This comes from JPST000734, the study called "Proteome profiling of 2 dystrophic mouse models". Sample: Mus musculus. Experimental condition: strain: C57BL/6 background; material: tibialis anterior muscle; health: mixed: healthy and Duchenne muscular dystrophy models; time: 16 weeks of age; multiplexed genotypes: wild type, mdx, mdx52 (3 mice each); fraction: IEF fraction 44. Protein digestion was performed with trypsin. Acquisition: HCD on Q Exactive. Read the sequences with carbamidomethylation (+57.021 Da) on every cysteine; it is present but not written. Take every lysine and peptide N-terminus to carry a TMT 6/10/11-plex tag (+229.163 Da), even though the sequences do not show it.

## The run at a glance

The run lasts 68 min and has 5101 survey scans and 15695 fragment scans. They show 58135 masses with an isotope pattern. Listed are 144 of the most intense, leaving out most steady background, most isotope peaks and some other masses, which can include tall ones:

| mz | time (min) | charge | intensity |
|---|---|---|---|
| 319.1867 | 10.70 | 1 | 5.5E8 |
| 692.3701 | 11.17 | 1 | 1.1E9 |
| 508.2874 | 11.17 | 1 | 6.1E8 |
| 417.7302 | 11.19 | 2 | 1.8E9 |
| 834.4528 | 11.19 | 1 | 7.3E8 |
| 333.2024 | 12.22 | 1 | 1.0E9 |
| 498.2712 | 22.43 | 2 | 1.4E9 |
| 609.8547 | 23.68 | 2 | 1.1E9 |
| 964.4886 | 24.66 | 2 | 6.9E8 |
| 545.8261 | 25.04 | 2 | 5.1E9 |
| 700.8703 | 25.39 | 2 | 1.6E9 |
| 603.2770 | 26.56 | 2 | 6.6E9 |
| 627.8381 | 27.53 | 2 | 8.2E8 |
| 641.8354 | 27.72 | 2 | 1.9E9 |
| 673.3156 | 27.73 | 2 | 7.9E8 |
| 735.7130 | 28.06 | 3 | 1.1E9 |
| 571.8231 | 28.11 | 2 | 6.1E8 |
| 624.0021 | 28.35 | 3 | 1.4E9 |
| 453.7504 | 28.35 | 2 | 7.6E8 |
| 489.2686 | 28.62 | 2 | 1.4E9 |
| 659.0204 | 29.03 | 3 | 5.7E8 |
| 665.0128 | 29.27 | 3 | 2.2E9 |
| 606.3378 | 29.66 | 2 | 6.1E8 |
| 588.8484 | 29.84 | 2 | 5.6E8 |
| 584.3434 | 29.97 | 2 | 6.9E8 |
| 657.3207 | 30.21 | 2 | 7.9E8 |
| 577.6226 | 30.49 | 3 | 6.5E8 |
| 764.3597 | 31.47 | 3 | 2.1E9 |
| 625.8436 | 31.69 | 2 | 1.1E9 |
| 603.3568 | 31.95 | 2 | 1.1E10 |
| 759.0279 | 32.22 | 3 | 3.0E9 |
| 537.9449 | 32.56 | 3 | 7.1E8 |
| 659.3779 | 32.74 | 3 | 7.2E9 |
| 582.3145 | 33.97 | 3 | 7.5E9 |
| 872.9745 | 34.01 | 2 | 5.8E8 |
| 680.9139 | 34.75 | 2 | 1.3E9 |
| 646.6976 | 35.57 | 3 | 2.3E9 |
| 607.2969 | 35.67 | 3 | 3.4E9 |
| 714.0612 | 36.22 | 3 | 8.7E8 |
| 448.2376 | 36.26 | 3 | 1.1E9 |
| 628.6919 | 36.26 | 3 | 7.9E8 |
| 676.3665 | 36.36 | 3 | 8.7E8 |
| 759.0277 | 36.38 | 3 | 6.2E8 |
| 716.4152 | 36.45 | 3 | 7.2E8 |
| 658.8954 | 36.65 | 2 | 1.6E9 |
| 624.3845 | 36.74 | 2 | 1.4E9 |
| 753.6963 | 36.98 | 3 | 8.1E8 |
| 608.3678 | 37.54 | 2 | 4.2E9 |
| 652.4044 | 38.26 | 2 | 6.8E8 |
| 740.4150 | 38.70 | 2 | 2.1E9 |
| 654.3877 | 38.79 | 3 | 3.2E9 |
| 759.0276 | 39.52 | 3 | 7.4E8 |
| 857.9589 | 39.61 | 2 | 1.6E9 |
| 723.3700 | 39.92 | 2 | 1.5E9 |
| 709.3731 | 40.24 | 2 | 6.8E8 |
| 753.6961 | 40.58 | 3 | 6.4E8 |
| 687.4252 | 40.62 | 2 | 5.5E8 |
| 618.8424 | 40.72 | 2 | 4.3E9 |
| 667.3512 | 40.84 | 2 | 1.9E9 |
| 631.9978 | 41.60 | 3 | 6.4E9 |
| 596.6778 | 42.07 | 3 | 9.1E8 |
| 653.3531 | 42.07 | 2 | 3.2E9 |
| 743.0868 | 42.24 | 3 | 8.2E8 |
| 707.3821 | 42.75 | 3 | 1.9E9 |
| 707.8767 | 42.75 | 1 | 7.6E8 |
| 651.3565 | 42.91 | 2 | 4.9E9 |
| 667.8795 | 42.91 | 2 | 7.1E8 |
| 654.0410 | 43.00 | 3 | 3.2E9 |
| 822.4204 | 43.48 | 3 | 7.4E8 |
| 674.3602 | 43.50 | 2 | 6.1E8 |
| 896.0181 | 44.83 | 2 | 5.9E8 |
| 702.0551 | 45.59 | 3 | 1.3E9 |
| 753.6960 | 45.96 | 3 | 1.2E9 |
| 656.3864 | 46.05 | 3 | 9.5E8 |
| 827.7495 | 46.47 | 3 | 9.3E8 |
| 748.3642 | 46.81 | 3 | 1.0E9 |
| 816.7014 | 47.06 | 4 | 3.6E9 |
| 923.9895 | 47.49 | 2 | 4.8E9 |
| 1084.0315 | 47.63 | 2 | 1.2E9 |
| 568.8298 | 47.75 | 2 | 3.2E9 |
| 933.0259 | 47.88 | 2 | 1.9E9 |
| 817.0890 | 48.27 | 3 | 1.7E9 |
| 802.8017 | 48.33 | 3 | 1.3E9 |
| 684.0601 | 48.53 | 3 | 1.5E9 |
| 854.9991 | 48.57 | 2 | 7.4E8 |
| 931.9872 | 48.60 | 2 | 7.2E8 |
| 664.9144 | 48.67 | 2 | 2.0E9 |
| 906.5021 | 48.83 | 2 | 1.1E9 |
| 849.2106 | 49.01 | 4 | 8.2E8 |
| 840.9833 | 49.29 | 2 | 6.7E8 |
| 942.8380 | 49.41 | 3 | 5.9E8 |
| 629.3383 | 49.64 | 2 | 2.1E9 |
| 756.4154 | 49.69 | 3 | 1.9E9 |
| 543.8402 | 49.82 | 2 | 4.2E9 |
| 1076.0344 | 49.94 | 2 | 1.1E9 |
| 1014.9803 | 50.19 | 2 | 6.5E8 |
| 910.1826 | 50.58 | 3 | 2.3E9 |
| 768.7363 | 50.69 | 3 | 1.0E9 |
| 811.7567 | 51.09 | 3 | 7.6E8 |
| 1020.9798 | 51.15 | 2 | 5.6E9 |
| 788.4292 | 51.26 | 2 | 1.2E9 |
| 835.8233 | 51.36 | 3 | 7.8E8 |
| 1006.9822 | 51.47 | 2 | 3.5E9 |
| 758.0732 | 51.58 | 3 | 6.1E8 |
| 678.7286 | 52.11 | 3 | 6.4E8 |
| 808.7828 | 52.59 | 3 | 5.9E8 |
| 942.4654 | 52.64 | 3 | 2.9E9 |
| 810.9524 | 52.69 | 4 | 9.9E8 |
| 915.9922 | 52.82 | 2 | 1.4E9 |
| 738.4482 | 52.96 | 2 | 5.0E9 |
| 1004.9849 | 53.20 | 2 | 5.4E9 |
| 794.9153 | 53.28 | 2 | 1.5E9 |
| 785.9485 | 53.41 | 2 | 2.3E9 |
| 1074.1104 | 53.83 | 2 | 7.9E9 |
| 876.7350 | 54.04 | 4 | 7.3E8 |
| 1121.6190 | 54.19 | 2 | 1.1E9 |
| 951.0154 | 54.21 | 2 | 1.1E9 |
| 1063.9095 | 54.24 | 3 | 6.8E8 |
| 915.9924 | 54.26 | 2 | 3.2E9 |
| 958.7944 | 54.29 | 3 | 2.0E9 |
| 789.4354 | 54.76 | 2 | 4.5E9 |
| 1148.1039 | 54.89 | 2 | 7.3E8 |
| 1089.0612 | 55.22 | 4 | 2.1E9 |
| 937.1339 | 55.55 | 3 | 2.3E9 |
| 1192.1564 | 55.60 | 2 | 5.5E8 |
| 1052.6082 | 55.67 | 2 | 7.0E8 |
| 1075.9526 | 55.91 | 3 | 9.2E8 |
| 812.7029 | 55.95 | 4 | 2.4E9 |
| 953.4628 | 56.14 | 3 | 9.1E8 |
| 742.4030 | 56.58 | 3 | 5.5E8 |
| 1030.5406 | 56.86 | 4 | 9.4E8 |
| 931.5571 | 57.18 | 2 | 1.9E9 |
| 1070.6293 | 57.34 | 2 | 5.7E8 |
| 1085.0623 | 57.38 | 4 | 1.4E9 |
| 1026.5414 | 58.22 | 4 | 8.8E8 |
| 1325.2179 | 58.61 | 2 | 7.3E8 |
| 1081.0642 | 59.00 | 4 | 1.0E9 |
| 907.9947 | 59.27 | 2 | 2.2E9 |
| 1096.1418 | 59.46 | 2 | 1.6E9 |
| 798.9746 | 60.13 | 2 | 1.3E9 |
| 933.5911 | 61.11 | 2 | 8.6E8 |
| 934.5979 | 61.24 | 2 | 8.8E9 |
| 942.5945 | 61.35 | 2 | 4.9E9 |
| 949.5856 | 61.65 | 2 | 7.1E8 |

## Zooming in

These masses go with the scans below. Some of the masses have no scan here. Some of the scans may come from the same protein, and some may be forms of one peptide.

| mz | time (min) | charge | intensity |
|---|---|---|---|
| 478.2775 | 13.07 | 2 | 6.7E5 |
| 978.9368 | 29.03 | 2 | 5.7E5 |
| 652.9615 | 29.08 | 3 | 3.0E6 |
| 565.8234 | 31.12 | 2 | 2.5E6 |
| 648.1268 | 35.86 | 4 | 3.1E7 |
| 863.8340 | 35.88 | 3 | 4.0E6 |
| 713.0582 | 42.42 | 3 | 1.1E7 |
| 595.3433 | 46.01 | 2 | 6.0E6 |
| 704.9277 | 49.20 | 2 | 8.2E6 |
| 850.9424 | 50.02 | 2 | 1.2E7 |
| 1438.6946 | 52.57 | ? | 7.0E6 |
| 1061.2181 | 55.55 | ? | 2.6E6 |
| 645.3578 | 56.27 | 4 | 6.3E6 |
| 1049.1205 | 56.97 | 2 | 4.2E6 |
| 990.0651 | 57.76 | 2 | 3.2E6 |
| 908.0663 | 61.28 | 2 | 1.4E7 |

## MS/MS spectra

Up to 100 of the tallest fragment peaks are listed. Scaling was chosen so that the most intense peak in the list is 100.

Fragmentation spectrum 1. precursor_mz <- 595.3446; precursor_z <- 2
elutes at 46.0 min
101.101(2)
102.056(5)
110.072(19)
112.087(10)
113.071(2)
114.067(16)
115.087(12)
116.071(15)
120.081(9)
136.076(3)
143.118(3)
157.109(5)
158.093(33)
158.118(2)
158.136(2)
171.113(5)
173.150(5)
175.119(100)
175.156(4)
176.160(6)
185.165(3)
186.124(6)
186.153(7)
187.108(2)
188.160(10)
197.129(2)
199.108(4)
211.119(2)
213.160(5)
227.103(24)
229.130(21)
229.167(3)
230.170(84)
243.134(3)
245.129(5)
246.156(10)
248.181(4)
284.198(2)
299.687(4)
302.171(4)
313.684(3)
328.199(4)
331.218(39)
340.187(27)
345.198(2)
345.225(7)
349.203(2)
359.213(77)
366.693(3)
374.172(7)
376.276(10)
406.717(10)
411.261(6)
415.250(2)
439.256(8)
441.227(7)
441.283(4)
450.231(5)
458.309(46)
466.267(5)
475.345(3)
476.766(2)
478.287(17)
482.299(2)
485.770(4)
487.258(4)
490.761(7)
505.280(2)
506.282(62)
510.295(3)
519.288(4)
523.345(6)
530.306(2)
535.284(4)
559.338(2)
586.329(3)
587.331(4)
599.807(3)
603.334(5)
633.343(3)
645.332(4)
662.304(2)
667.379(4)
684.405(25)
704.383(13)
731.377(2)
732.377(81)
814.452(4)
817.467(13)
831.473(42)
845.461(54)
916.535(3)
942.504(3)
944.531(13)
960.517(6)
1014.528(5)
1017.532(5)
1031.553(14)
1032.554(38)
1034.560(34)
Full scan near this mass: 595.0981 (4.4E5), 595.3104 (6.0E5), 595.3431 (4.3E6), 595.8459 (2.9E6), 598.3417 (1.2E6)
Top hit: EFPELVAR
Match confidence: 99%
Competing matches: none found
Peak identities:
- 175.12: y1
- 246.16: y2
- 345.23: y3
- 458.31: y4
- 684.41: y6
- 831.47: y7
- 359.21: b1
- 506.28: b2
- 603.33: b3
- 732.38: b4
- 845.46: b5
- 944.53: b6
- 157.11: y1-H2O
- 158.09: y1-NH3
- 229.13: y2-NH3
- 328.20: y3-NH3
- 441.28: y4-NH3
- 667.38: y6-NH3
- 814.45: y7-NH3
- 331.22: a1
- 478.29: a2
- 704.38: a4
- 817.47: a5
- 916.54: a6
- 143.12: internal VA-CO
- 171.11: internal VA
- 185.17: internal LV-CO
- 199.11: internal PE-CO
- 213.16: internal LV
- 227.10: internal PE
- 243.13: internal EL
- 245.13: internal FP
- 284.20: internal LVA
- 340.19: internal PEL
- 374.17: internal FPE
- 439.26: internal PELV
- 487.26: internal FPEL
- 510.30: internal PELVA
- 102.06: imm E
- 112.09: imm R-NH3
- 120.08: imm F
- 230.17: whole tag

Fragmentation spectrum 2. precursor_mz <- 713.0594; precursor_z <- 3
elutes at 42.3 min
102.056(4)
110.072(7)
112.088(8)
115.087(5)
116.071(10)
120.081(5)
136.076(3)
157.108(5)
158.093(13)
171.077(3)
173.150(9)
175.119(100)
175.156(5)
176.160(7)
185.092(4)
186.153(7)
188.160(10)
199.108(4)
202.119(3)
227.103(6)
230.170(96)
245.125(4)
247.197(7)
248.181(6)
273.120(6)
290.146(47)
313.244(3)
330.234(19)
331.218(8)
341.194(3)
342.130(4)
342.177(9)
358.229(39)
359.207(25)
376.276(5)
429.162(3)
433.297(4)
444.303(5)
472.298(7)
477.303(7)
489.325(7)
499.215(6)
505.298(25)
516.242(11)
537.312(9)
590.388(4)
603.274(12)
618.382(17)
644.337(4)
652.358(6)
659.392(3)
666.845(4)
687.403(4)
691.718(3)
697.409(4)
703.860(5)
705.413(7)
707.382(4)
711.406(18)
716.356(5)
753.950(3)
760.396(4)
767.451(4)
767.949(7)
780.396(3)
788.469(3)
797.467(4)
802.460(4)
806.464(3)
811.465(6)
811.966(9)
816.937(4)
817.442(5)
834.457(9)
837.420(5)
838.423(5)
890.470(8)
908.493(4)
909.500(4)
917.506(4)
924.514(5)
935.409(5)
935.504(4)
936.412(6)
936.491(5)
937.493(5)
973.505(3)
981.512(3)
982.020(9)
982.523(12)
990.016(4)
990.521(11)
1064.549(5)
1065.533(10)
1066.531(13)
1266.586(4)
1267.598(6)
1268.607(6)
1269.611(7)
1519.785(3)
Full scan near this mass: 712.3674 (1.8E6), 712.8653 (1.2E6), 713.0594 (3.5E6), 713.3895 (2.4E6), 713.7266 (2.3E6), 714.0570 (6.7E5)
Top hit: QFLSETEKLSPEDR
Match confidence: 99%
Competing matches: none found
Peak identities:
- 175.12: y1
- 290.15: y2
- 516.24: y4
- 603.27: y5
- 716.36: y6
- 537.31: y7++
- 652.36: y9++
- 1519.79: y11
- 760.40: y11++
- 816.94: y12++
- 890.47: y13++
- 358.23: b1
- 505.30: b2
- 618.38: b3
- 705.41: b4
- 834.46: b5
- 935.50: b6
- 1064.55: b7
- 711.41: b8++
- 767.95: b9++
- 811.47: b10++
- 924.51: b12++
- 982.02: b13++
- 157.11: y1-H2O
- 158.09: y1-NH3
- 273.12: y2-NH3
- 499.22: y4-NH3
- 687.40: b4-H2O
- 802.46: b10-H2O++
- 973.51: b13-NH3++
- 330.23: a1
- 477.30: a2
- 590.39: a3
- 806.46: a5
- 707.38: p-NH3+++
- 185.09: internal SP
- 199.11: internal PE-CO
- 227.10: internal PE
- 342.13: internal PED
- 429.16: internal SPED
- 102.06: imm E
- 112.09: imm R-NH3
- 120.08: imm F
- 230.17: whole tag
- 811.97: b10++ M+1
- 817.44: y12++ M+1
- 982.52: b13++ M+1

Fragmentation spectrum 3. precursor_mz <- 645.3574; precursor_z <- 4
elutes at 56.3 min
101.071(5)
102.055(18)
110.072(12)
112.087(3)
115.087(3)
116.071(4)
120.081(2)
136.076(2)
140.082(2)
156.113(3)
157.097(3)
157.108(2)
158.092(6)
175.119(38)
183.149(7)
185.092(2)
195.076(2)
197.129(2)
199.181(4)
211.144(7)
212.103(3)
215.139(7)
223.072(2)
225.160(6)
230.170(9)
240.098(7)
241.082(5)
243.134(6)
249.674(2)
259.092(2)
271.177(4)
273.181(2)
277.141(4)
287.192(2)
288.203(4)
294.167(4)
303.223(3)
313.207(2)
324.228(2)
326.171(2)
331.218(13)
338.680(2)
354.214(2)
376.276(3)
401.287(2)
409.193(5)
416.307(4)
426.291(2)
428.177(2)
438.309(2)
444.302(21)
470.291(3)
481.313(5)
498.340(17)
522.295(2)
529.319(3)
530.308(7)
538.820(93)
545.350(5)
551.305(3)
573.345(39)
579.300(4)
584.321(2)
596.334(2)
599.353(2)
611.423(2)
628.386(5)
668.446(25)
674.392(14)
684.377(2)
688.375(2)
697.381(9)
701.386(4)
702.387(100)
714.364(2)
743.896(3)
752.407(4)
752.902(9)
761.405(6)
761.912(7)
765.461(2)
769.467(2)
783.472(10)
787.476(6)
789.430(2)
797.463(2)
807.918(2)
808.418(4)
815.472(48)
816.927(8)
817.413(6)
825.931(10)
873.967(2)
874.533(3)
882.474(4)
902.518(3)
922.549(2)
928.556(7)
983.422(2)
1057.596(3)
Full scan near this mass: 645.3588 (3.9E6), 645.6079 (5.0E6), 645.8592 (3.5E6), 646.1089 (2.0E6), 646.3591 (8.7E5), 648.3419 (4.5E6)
Top hit: TIEELLEQTTDHRDGLPLLR
Match confidence: 99%
Competing matches: none found
Peak identities:
- 175.12: y1
- 288.20: y2
- 401.29: y3
- 498.34: y4
- 249.67: y4++
- 611.42: y5
- 668.45: y6
- 783.47: y7
- 470.29: y8++
- 538.82: y9++
- 596.33: y10++
- 697.38: y12++
- 761.41: y13++
- 825.93: y14++
- 882.47: y15++
- 331.22: b1
- 444.30: b2
- 573.35: b3
- 702.39: b4
- 815.47: b5
- 928.56: b6
- 1057.60: b7
- 157.11: y1-H2O
- 158.09: y1-NH3
- 271.18: y2-NH3
- 481.31: y4-NH3
- 765.46: y7-H2O
- 922.55: y8-NH3
- 530.31: y9-NH3++
- 688.38: y12-H2O++
- 752.41: y13-H2O++
- 752.90: y13-NH3++
- 816.93: y14-H2O++
- 817.41: y14-NH3++
- 873.97: y15-NH3++
- 426.29: b2-H2O
- 684.38: b4-H2O
- 797.46: b5-H2O
- 303.22: a1
- 416.31: a2
- 545.35: a3
- 674.39: a4
- 787.48: a5
- 183.15: internal LP-CO
- 211.14: internal LP
- 215.14: internal IE-CO
- 241.08: internal EE-H2O
- 243.13: internal IE
- 259.09: internal EE
- 294.17: internal HR
- 324.23: internal LPL
- 409.19: internal DHR
- 101.07: imm Q
- 102.06: imm E
- 110.07: imm H
- 112.09: imm R-NH3
- 230.17: whole tag
- 761.91: y13++ M+1

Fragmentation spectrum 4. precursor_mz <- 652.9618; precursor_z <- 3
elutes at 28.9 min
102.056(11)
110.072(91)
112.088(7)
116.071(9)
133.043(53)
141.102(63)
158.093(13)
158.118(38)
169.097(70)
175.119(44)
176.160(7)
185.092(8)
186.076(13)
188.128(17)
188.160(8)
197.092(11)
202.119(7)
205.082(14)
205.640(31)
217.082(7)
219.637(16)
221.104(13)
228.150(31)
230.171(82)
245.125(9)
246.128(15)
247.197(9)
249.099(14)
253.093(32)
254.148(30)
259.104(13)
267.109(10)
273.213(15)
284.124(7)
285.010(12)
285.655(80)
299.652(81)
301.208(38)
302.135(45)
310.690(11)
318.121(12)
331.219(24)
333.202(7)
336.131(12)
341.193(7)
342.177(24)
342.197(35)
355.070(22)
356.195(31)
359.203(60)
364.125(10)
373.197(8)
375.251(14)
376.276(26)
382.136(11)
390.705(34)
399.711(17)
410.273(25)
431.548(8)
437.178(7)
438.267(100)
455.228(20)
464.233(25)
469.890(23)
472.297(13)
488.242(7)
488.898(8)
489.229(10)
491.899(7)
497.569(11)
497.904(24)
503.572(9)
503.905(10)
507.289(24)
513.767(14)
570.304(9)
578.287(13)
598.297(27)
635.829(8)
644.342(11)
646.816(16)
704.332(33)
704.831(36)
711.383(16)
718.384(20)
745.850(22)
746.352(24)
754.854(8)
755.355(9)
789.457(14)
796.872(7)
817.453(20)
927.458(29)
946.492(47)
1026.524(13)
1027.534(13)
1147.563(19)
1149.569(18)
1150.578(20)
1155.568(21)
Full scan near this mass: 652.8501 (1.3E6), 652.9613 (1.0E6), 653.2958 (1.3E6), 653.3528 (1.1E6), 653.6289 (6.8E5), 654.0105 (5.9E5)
Top hit: AHCLSEVEHDTM[Oxidation]PAD
Match confidence: 99%
Competing matches: none found
Peak identities:
- 205.08: y2
- 302.14: y3
- 301.21: b1
- 438.27: b2
- 219.64: b2++
- 598.30: b3
- 299.65: b3++
- 711.38: b4
- 356.20: b4++
- 399.71: b5++
- 927.46: b6
- 464.23: b6++
- 1026.52: b7
- 513.77: b7++
- 1155.57: b8
- 578.29: b8++
- 646.82: b9++
- 704.33: b10++
- 754.85: b11++
- 284.12: y3-H2O
- 390.71: b5-H2O++
- 455.23: b6-H2O++
- 745.85: b11-H2O++
- 273.21: a1
- 410.27: a2
- 570.30: a3
- 364.13: internal EHD-H2O
- 382.14: internal EHD
- 102.06: imm E
- 110.07: imm H
- 133.04: imm C(cam)
- 230.17: whole tag
- 704.83: b10++ M+1
- 746.35: b11-H2O++ M+1
- 755.36: b11++ M+1
- 1027.53: b7 M+1

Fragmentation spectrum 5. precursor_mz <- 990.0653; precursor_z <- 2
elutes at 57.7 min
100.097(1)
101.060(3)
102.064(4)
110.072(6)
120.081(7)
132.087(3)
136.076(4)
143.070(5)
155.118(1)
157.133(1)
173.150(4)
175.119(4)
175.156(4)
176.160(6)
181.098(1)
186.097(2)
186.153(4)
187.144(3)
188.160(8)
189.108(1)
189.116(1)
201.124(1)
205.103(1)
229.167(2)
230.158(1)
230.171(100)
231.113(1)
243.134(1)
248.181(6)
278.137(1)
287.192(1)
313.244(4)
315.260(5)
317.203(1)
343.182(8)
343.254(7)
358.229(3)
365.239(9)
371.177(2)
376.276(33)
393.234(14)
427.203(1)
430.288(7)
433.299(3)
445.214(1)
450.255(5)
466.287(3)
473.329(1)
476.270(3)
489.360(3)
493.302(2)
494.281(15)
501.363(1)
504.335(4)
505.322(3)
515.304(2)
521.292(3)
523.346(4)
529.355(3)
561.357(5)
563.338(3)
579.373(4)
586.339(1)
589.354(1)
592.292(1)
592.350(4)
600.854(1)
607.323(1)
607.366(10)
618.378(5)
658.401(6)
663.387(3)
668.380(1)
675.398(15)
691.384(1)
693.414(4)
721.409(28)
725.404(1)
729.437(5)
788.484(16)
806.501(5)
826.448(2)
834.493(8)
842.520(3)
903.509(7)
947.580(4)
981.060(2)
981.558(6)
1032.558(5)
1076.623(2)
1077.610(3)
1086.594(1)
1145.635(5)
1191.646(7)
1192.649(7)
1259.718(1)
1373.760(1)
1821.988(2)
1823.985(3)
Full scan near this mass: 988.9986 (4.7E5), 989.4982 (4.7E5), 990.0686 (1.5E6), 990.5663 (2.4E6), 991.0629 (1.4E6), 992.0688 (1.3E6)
Top hit: YTLNILEDIGGGQK
Match confidence: 99%
Competing matches: none found
Peak identities:
- 376.28: y1
- 504.34: y2
- 561.36: y3
- 618.38: y4
- 675.40: y5
- 788.48: y6
- 903.51: y7
- 1032.56: y8
- 1145.64: y9
- 393.23: b1
- 494.28: b2
- 607.37: b3
- 721.41: b4
- 834.49: b5
- 947.58: b6
- 1076.62: b7
- 1191.65: b8
- 476.27: b2-H2O
- 589.35: b3-H2O
- 365.24: a1
- 466.29: a2
- 579.37: a3
- 693.41: a4
- 806.50: a5
- 981.06: p-H2O++
- 981.56: p-NH3++
- 243.13: internal LE
- 136.08: imm Y
- 230.17: whole tag
- 1192.65: b8 M+1

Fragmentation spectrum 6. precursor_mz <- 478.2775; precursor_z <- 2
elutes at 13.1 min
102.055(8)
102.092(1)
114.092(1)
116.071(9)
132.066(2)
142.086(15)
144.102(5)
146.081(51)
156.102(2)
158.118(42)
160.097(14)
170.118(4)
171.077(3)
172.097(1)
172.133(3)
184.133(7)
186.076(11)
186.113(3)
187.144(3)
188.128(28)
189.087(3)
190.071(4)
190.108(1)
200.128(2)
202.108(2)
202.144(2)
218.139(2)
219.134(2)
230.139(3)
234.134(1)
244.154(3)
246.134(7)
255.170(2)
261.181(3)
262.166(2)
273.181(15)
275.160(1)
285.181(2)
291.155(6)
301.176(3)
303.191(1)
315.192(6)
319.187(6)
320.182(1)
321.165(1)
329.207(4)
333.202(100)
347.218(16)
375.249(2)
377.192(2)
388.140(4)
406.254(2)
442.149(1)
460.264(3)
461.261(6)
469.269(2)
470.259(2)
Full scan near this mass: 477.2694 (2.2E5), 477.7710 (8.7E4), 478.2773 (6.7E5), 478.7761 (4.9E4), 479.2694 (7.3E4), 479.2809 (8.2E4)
Top hit: no peptide assigned

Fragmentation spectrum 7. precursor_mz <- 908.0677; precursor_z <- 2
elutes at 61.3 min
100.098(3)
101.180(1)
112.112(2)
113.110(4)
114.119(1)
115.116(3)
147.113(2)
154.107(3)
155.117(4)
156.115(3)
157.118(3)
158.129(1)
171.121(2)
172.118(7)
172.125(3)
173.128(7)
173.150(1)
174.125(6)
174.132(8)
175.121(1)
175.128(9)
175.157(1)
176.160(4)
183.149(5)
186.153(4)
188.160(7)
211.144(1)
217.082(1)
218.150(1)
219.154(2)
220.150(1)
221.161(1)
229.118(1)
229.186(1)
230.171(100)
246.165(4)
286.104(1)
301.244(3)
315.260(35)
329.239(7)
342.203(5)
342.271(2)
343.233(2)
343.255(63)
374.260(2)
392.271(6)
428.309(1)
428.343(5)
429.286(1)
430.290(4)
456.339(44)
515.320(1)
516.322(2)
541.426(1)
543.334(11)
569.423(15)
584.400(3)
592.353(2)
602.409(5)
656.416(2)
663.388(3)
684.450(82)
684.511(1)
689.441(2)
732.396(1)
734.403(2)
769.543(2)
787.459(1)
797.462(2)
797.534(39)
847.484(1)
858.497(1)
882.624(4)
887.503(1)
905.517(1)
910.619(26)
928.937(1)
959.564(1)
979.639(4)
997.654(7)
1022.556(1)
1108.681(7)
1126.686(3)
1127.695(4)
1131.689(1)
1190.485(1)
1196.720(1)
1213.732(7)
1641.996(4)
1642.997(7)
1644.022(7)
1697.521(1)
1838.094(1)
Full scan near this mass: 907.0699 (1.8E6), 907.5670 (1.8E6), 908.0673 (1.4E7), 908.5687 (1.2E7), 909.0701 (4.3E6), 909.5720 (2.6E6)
Top hit: IILDLISESP[Oxidation]IK
Match confidence: 75%
Competing matches: none found
Peak identities:
- 602.41: y3
- 689.44: y4
- 905.52: y6
- 1131.69: y8
- 343.26: b1
- 456.34: b2
- 569.42: b3
- 684.45: b4
- 797.53: b5
- 910.62: b6
- 997.65: b7
- 1126.69: b8
- 1213.73: b9
- 584.40: y3-H2O
- 887.50: y6-H2O
- 979.64: b7-H2O
- 1108.68: b8-H2O
- 315.26: a1
- 428.34: a2
- 541.43: a3
- 769.54: a5
- 882.62: a6
- 217.08: internal SE
- 229.12: internal LD
- 342.20: internal ILD
- 230.17: whole tag
- 1127.70: b8 M+1

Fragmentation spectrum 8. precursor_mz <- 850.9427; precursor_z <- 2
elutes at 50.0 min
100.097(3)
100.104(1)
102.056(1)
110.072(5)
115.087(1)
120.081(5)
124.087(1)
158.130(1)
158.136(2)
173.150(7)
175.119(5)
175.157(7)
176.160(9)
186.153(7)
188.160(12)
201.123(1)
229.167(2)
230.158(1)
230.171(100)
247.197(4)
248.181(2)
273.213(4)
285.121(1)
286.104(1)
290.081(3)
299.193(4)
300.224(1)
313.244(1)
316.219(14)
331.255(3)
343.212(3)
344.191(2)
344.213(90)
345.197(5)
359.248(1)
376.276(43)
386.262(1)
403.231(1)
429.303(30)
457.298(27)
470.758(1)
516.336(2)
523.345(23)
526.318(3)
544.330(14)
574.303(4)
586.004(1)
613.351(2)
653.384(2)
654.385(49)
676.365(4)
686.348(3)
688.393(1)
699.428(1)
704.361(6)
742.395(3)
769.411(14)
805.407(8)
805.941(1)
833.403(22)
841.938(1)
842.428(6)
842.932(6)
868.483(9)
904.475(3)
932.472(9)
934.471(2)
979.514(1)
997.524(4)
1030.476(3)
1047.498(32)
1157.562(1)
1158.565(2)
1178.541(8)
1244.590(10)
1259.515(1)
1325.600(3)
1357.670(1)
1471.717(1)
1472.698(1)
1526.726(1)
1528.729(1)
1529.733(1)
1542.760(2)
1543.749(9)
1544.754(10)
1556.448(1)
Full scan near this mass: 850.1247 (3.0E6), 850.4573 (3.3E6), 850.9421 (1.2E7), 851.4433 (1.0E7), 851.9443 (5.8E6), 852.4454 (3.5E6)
Top hit: NISCEVDMFK
Match confidence: 99%
Competing matches: none found
Peak identities:
- 376.28: y1
- 523.35: y2
- 654.39: y3
- 769.41: y4
- 868.48: y5
- 997.52: y6
- 1157.56: y7
- 1244.59: y8
- 1357.67: y9
- 344.21: b1
- 457.30: b2
- 544.33: b3
- 704.36: b4
- 833.40: b5
- 932.47: b6
- 1047.50: b7
- 1178.54: b8
- 1325.60: b9
- 359.25: y1-NH3
- 979.51: y6-H2O
- 526.32: b3-H2O
- 686.35: b4-H2O
- 1030.48: b7-NH3
- 316.22: a1
- 429.30: a2
- 516.34: a3
- 676.37: a4
- 805.41: a5
- 904.48: a6
- 841.94: p-H2O++
- 842.43: p-NH3++
- 201.12: internal IS
- 290.08: internal CE
- 102.06: imm E
- 120.08: imm F
- 230.17: whole tag
- 842.93: p-NH3++ M+1

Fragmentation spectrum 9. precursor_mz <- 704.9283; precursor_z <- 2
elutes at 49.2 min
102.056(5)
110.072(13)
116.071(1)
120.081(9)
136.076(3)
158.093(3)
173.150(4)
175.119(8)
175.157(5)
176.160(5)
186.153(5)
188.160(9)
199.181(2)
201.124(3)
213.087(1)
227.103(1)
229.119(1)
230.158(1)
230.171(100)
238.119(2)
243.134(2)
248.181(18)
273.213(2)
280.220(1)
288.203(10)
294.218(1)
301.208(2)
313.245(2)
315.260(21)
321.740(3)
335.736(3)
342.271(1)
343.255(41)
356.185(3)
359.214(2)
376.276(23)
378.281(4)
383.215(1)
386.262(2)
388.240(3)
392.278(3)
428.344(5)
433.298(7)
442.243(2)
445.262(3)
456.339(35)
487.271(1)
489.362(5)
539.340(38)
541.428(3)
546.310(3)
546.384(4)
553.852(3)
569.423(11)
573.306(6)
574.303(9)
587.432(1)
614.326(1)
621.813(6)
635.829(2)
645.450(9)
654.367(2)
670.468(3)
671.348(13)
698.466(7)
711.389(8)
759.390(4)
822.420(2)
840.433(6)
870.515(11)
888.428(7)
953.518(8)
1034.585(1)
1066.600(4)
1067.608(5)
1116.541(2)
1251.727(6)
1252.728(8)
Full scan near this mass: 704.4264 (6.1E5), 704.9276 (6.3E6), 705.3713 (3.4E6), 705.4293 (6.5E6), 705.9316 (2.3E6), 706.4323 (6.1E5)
Top hit: LLIEGDYK
Match confidence: 99%
Competing matches: none found
Peak identities:
- 376.28: y1
- 539.34: y2
- 654.37: y3
- 711.39: y4
- 840.43: y5
- 953.52: y6
- 1066.60: y7
- 343.26: b1
- 456.34: b2
- 569.42: b3
- 698.47: b4
- 870.52: b6
- 822.42: y5-H2O
- 315.26: a1
- 428.34: a2
- 541.43: a3
- 670.47: a4
- 102.06: imm E
- 136.08: imm Y
- 230.17: whole tag
- 1067.61: y7 M+1

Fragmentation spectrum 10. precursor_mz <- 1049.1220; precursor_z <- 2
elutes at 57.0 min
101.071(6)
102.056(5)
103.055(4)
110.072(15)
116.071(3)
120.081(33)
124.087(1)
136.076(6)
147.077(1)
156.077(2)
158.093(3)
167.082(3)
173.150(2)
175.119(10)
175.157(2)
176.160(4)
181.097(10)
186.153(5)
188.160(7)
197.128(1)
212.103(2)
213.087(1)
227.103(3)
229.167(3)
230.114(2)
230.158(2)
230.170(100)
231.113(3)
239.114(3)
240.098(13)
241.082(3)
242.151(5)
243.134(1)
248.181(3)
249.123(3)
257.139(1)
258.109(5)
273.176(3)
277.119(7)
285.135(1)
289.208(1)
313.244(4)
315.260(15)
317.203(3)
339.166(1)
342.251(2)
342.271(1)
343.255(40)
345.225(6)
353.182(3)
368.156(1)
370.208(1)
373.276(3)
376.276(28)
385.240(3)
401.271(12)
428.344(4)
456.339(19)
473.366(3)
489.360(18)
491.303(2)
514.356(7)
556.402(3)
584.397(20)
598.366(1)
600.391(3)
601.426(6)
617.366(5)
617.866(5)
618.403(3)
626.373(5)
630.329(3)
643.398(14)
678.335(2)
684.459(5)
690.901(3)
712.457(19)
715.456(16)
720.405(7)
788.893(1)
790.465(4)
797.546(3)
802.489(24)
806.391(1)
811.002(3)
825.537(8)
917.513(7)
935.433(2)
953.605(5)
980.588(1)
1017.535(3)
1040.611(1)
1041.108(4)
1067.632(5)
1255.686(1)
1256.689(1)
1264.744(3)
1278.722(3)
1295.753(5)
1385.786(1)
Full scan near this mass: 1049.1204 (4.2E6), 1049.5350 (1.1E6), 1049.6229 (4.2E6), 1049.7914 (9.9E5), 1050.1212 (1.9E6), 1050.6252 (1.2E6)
Top hit: LLQQLQNLDSPELK
Match confidence: 99%
Competing matches: none found
Peak identities:
- 376.28: y1
- 489.36: y2
- 618.40: y3
- 715.46: y4
- 802.49: y5
- 917.51: y6
- 1385.79: y10
- 343.26: b1
- 456.34: b2
- 584.40: b3
- 712.46: b4
- 825.54: b5
- 953.61: b6
- 1067.63: b7
- 1295.75: b9
- 600.39: y3-H2O
- 1255.69: y9-NH3
- 1278.72: b9-NH3
- 315.26: a1
- 428.34: a2
- 556.40: a3
- 684.46: a4
- 797.55: a5
- 1040.61: p-NH3++
- 370.21: internal LQQ
- 101.07: imm Q
- 102.06: imm E
- 230.17: whole tag
- 1256.69: y9-NH3 M+1

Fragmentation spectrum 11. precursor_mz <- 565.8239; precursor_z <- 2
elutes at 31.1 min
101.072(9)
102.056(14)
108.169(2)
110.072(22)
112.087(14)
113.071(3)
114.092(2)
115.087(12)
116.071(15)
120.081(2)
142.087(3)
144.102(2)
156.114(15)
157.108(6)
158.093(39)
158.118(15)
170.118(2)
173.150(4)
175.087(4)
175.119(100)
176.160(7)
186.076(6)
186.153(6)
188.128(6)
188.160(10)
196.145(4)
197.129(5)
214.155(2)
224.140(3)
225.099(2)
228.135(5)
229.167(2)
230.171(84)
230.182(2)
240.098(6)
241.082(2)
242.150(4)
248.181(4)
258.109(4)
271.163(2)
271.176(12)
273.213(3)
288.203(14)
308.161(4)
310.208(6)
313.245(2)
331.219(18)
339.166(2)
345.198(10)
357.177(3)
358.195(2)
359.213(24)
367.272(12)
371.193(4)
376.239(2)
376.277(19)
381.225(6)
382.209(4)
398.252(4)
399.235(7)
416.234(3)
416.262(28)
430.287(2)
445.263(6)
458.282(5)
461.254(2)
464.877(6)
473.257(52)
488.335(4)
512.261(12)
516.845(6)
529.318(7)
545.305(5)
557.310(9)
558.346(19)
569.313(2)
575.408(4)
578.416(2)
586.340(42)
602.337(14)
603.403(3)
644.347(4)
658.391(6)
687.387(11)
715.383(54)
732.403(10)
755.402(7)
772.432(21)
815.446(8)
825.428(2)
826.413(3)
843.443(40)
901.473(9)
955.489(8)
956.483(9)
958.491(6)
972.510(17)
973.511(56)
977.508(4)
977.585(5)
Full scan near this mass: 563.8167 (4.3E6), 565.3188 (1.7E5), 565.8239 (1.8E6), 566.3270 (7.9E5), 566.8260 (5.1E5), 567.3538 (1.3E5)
Top hit: ENLEQLR
Match confidence: 65%
Competing matches: ENIEQLR (confidence 35%)
Peak identities for the leading candidate:
- 175.12: y1
- 288.20: y2
- 416.26: y3
- 545.31: y4
- 658.39: y5
- 772.43: y6
- 359.21: b1
- 473.26: b2
- 586.34: b3
- 715.38: b4
- 843.44: b5
- 157.11: y1-H2O
- 158.09: y1-NH3
- 271.18: y2-NH3
- 398.25: y3-H2O
- 399.24: y3-NH3
- 755.40: y6-NH3
- 569.31: b3-NH3
- 825.43: b5-H2O
- 826.41: b5-NH3
- 331.22: a1
- 445.26: a2
- 558.35: a3
- 687.39: a4
- 815.45: a5
- 557.31: p-NH3++
- 214.16: internal QL-CO
- 228.14: internal NL
- 240.10: internal EQ-H2O
- 242.15: internal QL
- 258.11: internal EQ
- 339.17: internal NLE-H2O
- 357.18: internal NLE
- 371.19: internal LEQ
- 101.07: imm Q
- 102.06: imm E
- 112.09: imm R-NH3
- 230.17: whole tag

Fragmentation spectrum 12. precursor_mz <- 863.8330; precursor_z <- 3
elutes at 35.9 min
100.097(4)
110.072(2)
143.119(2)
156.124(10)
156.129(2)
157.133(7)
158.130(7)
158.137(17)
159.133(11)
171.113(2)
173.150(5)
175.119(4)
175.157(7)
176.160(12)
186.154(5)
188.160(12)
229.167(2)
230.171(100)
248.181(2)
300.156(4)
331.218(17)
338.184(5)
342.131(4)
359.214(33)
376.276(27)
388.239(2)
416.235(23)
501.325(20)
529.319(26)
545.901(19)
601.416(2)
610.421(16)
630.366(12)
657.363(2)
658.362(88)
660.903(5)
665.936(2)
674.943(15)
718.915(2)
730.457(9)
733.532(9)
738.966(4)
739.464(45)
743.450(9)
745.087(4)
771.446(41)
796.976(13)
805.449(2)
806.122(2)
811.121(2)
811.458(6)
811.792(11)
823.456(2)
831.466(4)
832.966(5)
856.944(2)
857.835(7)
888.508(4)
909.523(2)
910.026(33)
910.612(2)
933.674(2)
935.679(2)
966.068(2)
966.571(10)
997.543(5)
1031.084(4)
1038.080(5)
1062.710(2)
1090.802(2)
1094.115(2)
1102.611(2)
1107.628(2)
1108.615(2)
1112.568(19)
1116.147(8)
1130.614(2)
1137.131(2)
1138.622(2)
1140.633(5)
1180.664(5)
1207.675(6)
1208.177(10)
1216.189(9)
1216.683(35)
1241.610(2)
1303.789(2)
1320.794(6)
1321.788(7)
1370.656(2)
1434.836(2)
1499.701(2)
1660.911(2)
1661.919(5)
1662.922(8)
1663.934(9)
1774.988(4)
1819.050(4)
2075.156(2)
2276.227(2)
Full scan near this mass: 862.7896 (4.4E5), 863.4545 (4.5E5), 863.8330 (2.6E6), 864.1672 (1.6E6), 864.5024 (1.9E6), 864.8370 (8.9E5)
Top hit: EGLELPEDEEEKKK
Match confidence: 99%
Competing matches: none found
Peak identities:
- 376.28: y1
- 733.53: y2
- 1090.80: y3
- 545.90: y3++
- 610.42: y4++
- 674.94: y5++
- 739.46: y6++
- 796.98: y7++
- 1819.05: y9
- 910.03: y9++
- 966.57: y10++
- 1031.08: y11++
- 1116.15: y13++
- 359.21: b1
- 416.24: b2
- 529.32: b3
- 658.36: b4
- 771.45: b5
- 997.54: b7
- 1112.57: b8
- 1241.61: b9
- 1370.66: b10
- 1499.70: b11
- 601.42: y4-H2O++
- 665.94: y5-H2O++
- 730.46: y6-H2O++
- 331.22: a1
- 388.24: a2
- 501.33: a3
- 630.37: a4
- 743.45: a5
- 857.84: p-H2O+++
- 143.12: internal GL-CO
- 171.11: internal GL
- 300.16: internal GLE
- 342.13: internal PED
- 230.17: whole tag

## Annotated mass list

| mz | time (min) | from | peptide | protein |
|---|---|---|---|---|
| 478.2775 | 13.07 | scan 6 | unknown | - |
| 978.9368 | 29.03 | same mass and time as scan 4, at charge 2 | AHCLSEVEHDTM[Oxidation]PAD | Alb |
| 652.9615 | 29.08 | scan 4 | AHCLSEVEHDTM[Oxidation]PAD | Alb |
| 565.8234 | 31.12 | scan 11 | ENLEQLR (I or L uncertain) | Gbp9 (or a close relative) |
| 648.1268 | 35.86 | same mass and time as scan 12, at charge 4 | EGLELPEDEEEKKK | Hsp90ab1 (or a close relative) |
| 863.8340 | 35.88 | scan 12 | EGLELPEDEEEKKK | Hsp90ab1 (or a close relative) |
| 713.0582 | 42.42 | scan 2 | QFLSETEKLSPEDR | Uchl1 |
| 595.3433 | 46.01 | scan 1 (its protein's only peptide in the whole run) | EFPELVAR | Ecd (rests on one peptide) |
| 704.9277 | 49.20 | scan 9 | LLIEGDYK | Gvin1 |
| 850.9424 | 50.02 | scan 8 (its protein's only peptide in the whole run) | NISCEVDMFK | Pnpt1 (rests on one peptide) |
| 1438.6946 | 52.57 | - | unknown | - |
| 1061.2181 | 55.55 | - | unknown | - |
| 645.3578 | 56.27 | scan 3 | TIEELLEQTTDHRDGLPLLR | Gvin1 |
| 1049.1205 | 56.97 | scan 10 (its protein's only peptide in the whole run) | LLQQLQNLDSPELK | Tsc2 (rests on one peptide) |
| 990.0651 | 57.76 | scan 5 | YTLNILEDIGGGQK | Lcp1 |
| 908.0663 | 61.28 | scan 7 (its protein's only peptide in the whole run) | IILDLISESP[Oxidation]IK (uncertain) | Hnrnpk, if the peptide is right (rests on one peptide) |

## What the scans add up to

- Scans 3 and 9: 2 peptides of Interferon-induced very large GTPase 1 (Gvin1, Q80SU7). These scans cover residues 323-342 and 814-821 of its 2427 residues.